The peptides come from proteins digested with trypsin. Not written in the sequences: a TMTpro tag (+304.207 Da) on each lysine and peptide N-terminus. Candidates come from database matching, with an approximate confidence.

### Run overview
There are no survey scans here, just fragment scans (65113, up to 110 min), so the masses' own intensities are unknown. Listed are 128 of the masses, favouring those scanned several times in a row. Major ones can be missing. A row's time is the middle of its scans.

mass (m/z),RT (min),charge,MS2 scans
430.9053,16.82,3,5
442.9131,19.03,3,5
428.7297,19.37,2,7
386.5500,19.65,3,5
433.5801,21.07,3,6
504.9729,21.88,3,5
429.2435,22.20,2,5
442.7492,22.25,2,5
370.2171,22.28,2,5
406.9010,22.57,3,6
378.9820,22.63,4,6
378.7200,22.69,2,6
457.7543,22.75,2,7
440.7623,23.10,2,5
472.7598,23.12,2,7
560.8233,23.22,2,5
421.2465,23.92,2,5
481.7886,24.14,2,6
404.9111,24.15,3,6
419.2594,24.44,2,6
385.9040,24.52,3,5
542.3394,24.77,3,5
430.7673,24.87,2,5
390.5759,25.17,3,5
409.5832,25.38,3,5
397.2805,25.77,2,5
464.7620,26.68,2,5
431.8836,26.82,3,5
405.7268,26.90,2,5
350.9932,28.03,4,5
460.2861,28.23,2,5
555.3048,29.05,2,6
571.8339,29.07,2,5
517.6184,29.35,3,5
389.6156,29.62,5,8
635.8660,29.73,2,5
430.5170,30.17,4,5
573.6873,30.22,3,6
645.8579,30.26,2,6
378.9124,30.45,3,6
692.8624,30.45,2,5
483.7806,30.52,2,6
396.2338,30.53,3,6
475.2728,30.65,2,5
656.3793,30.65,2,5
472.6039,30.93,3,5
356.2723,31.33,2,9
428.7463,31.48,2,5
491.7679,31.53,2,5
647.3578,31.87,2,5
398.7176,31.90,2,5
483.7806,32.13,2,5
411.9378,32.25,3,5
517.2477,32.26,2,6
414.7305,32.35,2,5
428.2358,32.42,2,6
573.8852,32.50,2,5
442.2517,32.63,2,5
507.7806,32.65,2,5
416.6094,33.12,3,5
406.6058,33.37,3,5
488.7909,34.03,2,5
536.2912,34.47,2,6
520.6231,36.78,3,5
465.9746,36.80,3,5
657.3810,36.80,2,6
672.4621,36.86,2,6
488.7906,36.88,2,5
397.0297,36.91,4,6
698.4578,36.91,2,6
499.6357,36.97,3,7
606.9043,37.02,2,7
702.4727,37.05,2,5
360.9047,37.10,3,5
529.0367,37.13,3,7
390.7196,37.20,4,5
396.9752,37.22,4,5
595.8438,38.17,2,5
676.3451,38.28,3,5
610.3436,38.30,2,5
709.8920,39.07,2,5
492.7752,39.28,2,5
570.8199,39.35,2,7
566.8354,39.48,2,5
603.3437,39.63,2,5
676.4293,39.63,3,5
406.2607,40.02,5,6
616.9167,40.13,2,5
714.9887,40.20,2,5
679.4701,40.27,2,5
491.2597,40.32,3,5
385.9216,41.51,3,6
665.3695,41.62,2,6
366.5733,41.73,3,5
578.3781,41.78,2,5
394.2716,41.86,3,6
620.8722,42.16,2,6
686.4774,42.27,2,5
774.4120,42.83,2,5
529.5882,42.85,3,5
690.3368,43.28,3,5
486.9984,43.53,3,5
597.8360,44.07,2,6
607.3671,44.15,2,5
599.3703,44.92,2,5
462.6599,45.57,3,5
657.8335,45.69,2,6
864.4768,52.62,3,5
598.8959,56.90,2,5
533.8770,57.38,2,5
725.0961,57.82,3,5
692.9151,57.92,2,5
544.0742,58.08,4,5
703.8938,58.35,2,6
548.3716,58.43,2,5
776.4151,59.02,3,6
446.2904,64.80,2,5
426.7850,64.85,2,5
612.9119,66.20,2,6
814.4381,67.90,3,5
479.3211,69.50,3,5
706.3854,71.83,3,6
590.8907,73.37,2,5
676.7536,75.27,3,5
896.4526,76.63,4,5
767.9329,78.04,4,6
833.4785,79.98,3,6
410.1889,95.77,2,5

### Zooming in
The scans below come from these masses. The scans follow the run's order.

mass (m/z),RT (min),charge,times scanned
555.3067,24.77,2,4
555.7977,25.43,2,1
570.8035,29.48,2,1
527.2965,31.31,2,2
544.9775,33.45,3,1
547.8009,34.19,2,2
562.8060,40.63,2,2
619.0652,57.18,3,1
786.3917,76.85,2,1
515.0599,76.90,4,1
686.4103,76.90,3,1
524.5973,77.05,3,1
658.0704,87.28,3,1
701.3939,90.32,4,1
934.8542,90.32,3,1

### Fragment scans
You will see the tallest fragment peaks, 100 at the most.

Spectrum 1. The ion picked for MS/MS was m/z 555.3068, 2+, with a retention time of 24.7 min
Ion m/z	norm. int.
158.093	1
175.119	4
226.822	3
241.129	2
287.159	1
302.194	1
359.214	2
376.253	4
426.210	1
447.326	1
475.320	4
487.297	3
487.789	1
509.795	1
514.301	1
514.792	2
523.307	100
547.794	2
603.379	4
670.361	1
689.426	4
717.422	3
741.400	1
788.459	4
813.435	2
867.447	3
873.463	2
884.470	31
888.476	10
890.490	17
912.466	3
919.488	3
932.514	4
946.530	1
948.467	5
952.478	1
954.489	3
Assignment: AVQNAM(ox)R (confidence 0.90)
Peak identities: 523.307: precursor-CH4SO++, 603.379: b3, 475.320: b2, 689.426: a4, 376.253: b1, 175.119: y1, 788.459: b5, 717.422: b4, 670.361: y6-CH4SO, 447.326: a2, 158.093: y1-NH3

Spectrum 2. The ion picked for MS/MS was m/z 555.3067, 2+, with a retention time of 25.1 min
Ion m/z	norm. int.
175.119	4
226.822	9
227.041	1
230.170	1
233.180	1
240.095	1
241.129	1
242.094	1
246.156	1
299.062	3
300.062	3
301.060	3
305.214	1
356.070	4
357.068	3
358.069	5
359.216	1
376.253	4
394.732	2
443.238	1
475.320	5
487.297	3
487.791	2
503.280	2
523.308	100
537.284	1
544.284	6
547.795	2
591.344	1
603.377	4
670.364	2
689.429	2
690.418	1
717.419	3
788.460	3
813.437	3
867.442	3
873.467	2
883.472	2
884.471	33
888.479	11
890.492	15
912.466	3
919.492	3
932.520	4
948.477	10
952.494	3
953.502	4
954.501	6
The same precursor as scan 1 and at about the same time. The peaks in common include scan 1's b1, b2, b3, b4, b5 and y1.
Assignment: AVQNAM(ox)R (confidence 0.90)
Peak identities: 523.308: precursor-CH4SO++, 475.320: b2, 175.119: y1, 376.253: b1, 603.377: b3, 717.419: b4, 788.460: b5, 689.429: a4, 670.364: y6-CH4SO, 443.238: y4-CH4SO, 305.214: cleaved tag

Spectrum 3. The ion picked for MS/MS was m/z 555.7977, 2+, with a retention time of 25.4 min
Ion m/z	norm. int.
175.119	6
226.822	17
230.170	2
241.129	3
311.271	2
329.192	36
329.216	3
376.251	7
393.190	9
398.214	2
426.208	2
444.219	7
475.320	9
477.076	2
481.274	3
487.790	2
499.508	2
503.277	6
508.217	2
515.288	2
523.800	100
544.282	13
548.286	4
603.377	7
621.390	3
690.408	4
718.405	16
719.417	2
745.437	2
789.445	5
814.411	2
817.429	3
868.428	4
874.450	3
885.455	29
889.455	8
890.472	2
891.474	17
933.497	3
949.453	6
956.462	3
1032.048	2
Compared with scan 1, this peptide measures about 0.98 Da heavier. The peaks in common include scan 1's b1, b2, b3 and y1. Shifted by that mass: scan 1's b4 to 718.405, b5 to 789.445.
Assignment: AVQN(deam)AM(ox)R (confidence 0.99)
Peak identities: 523.800: precursor-CH4SO++, 329.192: y3-CH4SO, 718.405: b4, 475.320: b2, 393.190: y3, 603.377: b3, 444.219: y4-CH4SO, 376.251: b1, 175.119: y1, 789.445: b5, 690.408: a4, 508.217: y4

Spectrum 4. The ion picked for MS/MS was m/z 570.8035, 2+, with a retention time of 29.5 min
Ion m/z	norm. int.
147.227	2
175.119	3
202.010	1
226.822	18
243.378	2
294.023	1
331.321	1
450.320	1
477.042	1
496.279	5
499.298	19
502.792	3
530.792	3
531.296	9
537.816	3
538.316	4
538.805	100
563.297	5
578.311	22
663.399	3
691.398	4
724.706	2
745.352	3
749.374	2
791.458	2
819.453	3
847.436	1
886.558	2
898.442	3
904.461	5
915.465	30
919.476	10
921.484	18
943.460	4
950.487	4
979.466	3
Assignment: SADIQM(ox)R (confidence 0.90)
Peak identities: 538.805: precursor-CH4SO++, 578.311: b3, 499.298: y4-CH4SO, 563.297: y4, 691.398: b4, 175.119: y1, 663.399: a4, 819.453: b5, 791.458: a5

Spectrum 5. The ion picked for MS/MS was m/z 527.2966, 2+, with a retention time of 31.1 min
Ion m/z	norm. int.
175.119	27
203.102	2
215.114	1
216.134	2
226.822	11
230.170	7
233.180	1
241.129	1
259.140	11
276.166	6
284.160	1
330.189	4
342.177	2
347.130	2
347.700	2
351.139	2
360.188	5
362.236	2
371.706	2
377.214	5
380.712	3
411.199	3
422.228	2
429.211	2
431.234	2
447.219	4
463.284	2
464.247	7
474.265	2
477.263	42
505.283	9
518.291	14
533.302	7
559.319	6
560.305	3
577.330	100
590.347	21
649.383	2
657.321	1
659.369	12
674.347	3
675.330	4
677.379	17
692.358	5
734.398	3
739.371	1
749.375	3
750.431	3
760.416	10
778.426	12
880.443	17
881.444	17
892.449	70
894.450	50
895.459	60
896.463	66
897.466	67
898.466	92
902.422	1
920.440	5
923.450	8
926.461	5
Assignment: GDLSTTR (confidence 0.99)
Peak identities: 577.330: y5, 477.263: b2, 175.119: y1, 590.347: b3, 677.379: b4, 518.291: precursor-H2O++, 778.426: b5, 659.369: b4-H2O, 259.140: y2-NH3, 760.416: b5-H2O, 464.247: y4, 276.166: y2, 559.319: y5-H2O, 360.188: y3-NH3, 377.214: y3, 692.358: y6, 675.330: y6-NH3, 447.219: y4-NH3, 750.431: a5, 560.305: y5-NH3, 674.347: y6-H2O, 362.236: b1, 649.383: a4

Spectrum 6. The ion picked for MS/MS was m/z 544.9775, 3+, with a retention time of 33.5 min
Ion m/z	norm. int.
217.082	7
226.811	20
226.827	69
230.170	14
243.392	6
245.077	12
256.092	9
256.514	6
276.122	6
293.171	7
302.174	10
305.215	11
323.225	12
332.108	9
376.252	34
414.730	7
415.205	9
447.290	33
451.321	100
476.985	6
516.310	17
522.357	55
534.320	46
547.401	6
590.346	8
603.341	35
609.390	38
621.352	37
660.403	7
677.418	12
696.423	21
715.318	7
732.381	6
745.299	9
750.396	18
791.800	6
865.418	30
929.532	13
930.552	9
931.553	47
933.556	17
Assignment: unknown

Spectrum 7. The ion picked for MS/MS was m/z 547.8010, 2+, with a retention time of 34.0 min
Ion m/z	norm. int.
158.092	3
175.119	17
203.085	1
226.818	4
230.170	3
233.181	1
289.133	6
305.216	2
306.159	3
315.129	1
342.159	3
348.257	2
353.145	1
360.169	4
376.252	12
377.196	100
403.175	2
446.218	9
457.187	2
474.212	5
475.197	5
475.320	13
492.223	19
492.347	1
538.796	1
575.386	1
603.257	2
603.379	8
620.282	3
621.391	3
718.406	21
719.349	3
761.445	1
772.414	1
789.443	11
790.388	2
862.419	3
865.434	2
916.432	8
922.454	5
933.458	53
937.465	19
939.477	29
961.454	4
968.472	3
Against scan 3, the neutral mass is about 15.99 Da lighter. Recurring here: scan 3's b1, b2, b3, b4, b5 and y1. Moved by the same mass: scan 3's y3 to 377.196, y4 to 492.223.
Assignment: AVQN(deam)AMR (confidence 0.99)
Peak identities: 377.196: y3, 718.406: b4, 492.223: y4, 175.119: y1, 475.320: b2, 376.252: b1, 789.443: b5, 603.379: b3, 289.133: y2-NH3, 474.212: y4-H2O, 475.197: y4-NH3, 360.169: y3-NH3, 158.092: y1-NH3, 719.349: y6, 306.159: y2, 620.282: y5, 603.257: y5-NH3, 348.257: a1, 305.216: cleaved tag, 203.085: internal-AM, 772.414: b5-NH3, 315.129: internal-QN(deam)A, 538.796: precursor-H2O++, 575.386: a3, 761.445: a5

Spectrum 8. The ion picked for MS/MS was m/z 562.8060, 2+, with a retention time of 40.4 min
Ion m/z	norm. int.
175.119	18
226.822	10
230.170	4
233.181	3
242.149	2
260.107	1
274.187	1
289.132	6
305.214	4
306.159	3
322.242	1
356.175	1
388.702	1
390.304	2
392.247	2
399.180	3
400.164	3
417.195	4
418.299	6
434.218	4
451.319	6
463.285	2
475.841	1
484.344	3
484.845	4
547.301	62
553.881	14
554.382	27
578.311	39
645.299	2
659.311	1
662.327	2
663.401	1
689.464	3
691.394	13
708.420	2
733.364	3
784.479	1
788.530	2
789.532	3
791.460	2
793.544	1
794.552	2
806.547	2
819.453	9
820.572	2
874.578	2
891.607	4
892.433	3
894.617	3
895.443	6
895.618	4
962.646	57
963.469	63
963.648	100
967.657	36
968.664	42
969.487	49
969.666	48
Against scan 4, this peptide measures about 15.99 Da lighter. The peaks in common include that scan's b3, b4, b5 and y1. Moved by the same mass: scan 4's y4 to 547.301.
Assignment: SADIQMR (confidence 0.99)
Peak identities: 547.301: y4, 578.311: b3, 175.119: y1, 691.394: b4, 819.453: b5, 289.132: y2-NH3, 305.214: cleaved tag, 434.218: y3, 417.195: y3-NH3, 306.159: y2, 733.364: y6, 662.327: y5, 392.247: b1, 791.460: a5, 645.299: y5-NH3, 463.285: b2, 663.401: a4

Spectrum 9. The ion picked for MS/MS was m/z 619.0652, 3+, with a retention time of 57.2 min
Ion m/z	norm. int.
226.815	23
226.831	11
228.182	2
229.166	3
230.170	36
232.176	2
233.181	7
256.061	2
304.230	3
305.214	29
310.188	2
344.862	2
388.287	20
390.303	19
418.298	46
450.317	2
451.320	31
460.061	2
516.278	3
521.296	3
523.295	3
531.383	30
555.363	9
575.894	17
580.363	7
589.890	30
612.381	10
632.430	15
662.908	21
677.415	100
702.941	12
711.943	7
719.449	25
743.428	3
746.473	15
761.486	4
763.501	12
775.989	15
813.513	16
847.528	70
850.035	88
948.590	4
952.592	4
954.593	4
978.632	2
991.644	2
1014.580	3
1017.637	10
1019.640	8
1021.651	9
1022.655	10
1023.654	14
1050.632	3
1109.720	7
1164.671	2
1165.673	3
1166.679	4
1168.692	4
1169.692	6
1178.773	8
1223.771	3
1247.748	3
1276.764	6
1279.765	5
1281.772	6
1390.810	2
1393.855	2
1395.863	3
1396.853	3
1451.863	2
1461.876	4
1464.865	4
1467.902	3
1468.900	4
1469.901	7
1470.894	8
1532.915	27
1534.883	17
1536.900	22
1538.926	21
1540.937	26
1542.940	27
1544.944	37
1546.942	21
Assignment: LLTNKPEK (confidence 0.99)
Peak identities: 677.415: y3, 418.298: b1, 451.320: y1, 589.890: b5++, 531.383: b2, 305.214: cleaved tag, 719.449: y7++, 662.908: y6++, 390.303: a1, 746.473: b4, 632.430: b3, 702.941: b7++, 612.381: y5++, 555.363: y4++, 1178.773: b5, 1109.720: y4, 580.363: y2, 761.486: internal-LTNK, 1223.771: y5

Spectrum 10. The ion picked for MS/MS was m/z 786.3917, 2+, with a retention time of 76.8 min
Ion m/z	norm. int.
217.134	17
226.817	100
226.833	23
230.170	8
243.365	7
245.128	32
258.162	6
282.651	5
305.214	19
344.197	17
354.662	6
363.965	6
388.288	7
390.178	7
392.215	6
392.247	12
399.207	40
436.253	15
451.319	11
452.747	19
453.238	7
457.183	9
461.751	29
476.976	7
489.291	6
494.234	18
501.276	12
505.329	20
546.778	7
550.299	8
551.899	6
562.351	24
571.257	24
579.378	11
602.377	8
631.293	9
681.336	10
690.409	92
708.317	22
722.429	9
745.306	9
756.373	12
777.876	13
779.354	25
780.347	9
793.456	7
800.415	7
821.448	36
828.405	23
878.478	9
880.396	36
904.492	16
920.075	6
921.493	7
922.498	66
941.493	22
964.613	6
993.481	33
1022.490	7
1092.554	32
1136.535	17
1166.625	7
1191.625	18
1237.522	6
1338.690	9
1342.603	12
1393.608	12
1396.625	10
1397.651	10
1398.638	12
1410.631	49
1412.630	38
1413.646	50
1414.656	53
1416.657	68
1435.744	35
Assignment: MNMFLHGFDR (confidence 0.90)
Peak identities: 828.405: b4, 941.493: b5, 305.214: cleaved tag, 494.234: y4, 1136.535: y9, 436.253: b1, 777.876: precursor-NH3++, 1397.651: b9, 681.336: b3, 631.293: y5, 550.299: b2, 1022.490: y8, 800.415: a4
Probably co-isolated: SLGQMTPFVVLTAHGDHSR/3 at m/z 786.41, with 399.207: y3, 505.329: b2, 562.351: b3, 571.257: y5, 690.409: b4, 708.317: y6, 779.354: y7, 821.448: b5, 880.396: y8, 922.498: b6, 993.481: y9, 1092.554: y10, 1166.625: b8, 1191.625: y11, 1338.690: y12, 1435.744: y13

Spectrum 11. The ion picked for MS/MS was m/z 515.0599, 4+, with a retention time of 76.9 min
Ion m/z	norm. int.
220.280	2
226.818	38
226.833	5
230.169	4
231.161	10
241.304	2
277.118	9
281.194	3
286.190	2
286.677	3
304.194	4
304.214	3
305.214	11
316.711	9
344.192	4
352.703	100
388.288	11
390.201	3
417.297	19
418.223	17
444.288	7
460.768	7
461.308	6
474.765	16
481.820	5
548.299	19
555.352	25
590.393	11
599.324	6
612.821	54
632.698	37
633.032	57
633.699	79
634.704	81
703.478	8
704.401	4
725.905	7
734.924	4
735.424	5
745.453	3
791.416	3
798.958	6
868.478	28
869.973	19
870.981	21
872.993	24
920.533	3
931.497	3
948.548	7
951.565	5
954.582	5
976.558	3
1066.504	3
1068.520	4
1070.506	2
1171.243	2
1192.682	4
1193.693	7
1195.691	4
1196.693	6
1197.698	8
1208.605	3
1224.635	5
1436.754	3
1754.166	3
Assignment: RQDMIFEILKR (confidence 0.99)
Peak identities: 352.703: b3++, 612.821: b7++, 555.352: y6++, 548.299: b6++, 417.297: y4++, 418.223: b4++, 474.765: b5++, 590.393: y2-NH3, 305.214: cleaved tag, 231.161: b1++, 703.478: y3-NH3, 725.905: b9++, 798.958: y10++, 1224.635: b7, 481.820: y5++, 735.424: y9++ 13C, 734.924: y9++, 344.192: b3-NH3++, 704.401: b3, 931.497: b5-NH3, 286.677: b2-NH3++, 304.214: y2++, 390.201: internal-IFE

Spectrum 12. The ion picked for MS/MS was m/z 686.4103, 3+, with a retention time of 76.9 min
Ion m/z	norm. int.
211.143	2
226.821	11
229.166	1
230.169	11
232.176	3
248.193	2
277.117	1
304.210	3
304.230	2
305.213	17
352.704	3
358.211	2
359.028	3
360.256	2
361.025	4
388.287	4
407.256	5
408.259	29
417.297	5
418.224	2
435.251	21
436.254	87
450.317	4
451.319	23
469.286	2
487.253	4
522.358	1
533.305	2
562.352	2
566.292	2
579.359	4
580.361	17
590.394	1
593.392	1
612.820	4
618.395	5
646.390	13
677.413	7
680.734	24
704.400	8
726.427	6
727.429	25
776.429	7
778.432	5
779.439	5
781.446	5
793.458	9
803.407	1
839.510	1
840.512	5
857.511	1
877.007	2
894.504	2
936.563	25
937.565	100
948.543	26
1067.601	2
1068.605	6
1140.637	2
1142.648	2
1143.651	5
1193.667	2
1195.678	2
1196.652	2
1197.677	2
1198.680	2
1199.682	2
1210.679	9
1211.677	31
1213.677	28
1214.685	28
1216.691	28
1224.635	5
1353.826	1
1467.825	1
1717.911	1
Same neutral mass as scan 11, in a different charge state and at about the same time. Recurring here: scan 11's b3, b3++, b4++, b7, b7++, y2++ and y4++.
Assignment: RQDMIFEILKR (confidence 0.90)
Peak identities: 680.734: precursor-NH3+++, 305.213: cleaved tag, 704.400: b3, 677.413: y8++, 417.297: y4++, 1224.635: b7, 612.820: b7++, 304.210: y2++, 352.704: b3++, 418.224: b4++, 590.394: y2-NH3, 1353.826: y8

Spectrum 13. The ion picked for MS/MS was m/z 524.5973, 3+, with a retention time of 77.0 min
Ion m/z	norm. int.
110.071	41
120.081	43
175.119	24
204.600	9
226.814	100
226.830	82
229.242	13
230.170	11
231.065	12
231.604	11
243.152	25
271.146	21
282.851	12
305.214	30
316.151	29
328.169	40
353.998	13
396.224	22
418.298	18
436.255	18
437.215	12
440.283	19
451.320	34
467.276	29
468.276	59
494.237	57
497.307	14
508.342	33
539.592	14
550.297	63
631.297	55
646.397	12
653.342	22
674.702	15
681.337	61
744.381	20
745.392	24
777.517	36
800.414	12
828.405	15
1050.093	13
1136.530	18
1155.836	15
The same neutral mass as scan 10, at another charge and at about the same time. Recurring here: scan 10's b1, b2, b3, b4, y4, y5 and y9.
Assignment: MNMFLHGFDR (confidence 0.99)
Peak identities: 550.297: b2, 681.337: b3, 494.237: y4, 631.297: y5, 120.081: imm F, 110.071: imm H, 305.214: cleaved tag, 316.151: y5++, 175.119: y1, 653.342: a3, 744.381: y6, 1136.530: y9, 436.255: b1, 828.405: b4, 437.215: y3, 800.414: a4

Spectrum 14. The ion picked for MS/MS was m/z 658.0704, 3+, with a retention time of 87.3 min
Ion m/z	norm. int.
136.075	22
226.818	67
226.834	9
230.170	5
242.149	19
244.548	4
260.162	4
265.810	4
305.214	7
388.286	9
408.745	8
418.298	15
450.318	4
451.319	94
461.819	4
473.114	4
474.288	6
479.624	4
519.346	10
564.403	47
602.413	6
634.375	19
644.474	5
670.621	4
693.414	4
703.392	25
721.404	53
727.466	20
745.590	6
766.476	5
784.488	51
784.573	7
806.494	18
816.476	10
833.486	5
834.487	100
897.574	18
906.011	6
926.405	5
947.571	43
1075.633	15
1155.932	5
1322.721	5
Assignment: LTN(deam)SIIQLGYLK (confidence 0.99)
Peak identities: 834.487: b5, 451.319: y1, 721.404: b4, 784.488: y4, 564.403: y2, 947.571: b6, 703.392: b4-H2O, 136.075: imm Y, 727.466: y3, 242.149: internal-IQ, 634.375: b3, 897.574: y5, 806.494: a5, 418.298: b1, 1075.633: b7, 816.476: b5-H2O, 519.346: b2, 305.214: cleaved tag, 766.476: y4-H2O, 693.414: a4

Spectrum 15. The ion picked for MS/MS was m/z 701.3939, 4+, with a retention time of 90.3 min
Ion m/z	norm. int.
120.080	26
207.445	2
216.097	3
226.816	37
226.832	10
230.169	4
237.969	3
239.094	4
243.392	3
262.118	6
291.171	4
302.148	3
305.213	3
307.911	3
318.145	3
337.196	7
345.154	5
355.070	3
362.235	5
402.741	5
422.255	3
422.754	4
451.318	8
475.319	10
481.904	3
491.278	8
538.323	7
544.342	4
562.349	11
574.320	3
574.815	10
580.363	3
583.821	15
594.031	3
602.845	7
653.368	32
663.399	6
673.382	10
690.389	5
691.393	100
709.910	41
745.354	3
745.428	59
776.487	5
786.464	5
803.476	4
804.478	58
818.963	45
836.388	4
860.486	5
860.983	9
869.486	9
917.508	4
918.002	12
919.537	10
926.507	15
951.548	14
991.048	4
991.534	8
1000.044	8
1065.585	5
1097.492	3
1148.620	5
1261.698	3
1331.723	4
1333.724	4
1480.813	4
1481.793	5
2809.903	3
Assignment: GLSEIFNTFALTERPELEK (confidence 0.99)
Peak identities: 691.393: b4, 745.428: y10++, 804.478: b5, 818.963: y11++, 709.910: y9++, 653.368: y8++, 120.080: imm F, 926.507: y13++, 951.548: b6, 918.002: y13-NH3++, 562.349: b3, 475.319: b2, 919.537: y5, 673.382: b4-H2O, 860.983: y12-H2O++ 13C, 869.486: y12++, 1000.044: y14++, 991.534: y14-NH3++, 451.318: y1, 602.845: y7++, 538.323: y6++, 262.118: internal-FN, 663.399: a4, 860.486: y12-H2O++, 1065.585: b7, 1148.620: b8-H2O, 402.741: y4-H2O++, 786.464: b5-H2O, 776.487: a5, 362.235: b1, 917.508: y13-H2O++, 544.342: b3-H2O, 580.363: y2, 216.097: internal-NT, 305.213: cleaved tag

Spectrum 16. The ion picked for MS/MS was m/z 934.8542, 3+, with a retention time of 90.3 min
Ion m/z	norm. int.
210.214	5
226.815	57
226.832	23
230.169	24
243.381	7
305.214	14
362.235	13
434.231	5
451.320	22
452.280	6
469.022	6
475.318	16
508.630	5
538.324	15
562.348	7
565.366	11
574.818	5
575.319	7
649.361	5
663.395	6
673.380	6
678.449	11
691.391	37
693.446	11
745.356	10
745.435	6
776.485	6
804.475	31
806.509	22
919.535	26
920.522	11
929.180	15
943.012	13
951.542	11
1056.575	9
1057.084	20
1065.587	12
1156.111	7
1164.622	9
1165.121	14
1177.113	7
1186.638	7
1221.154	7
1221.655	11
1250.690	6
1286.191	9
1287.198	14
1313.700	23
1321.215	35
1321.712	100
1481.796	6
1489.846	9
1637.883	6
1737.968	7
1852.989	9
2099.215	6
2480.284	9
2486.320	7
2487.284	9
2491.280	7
Same neutral mass as scan 15, at another charge and at about the same time. Recurring here: scan 15's b4, b5, b6, b7, y1, y5, y6++ and y10++.
Assignment: GLSEIFNTFALTERPELEK (confidence 0.99)
Peak identities: 691.391: b4, 804.475: b5, 919.535: y5, 1313.700: b9, 451.320: y1, 1057.084: y15++ 13C, 475.318: b2, 538.324: y6++, 929.180: precursor-NH3+++, 1165.121: y17++ 13C, 305.214: cleaved tag, 362.235: b1, 1065.587: b7, 951.542: b6, 1221.655: y18++ 13C, 693.446: y3, 1056.575: y15++, 1164.622: y17++, 1489.846: y10, 1737.968: y12, 1156.111: y17-NH3++, 562.348: b3, 1221.154: y18++, 776.485: a5, 745.435: y10++, 663.395: a4, 673.380: b4-H2O

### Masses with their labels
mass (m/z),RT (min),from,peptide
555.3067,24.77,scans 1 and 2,AVQNAM(ox)R
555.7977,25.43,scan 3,AVQN(deam)AM(ox)R
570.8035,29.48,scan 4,SADIQM(ox)R
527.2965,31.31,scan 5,GDLSTTR
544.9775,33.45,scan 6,unknown
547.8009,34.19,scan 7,AVQN(deam)AMR
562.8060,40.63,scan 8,SADIQMR
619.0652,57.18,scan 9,LLTNKPEK
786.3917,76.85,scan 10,MNMFLHGFDR
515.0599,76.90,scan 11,RQDMIFEILKR
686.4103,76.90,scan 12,RQDMIFEILKR
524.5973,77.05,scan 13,MNMFLHGFDR
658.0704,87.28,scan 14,LTN(deam)SIIQLGYLK
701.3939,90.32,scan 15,GLSEIFNTFALTERPELEK
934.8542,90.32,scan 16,GLSEIFNTFALTERPELEK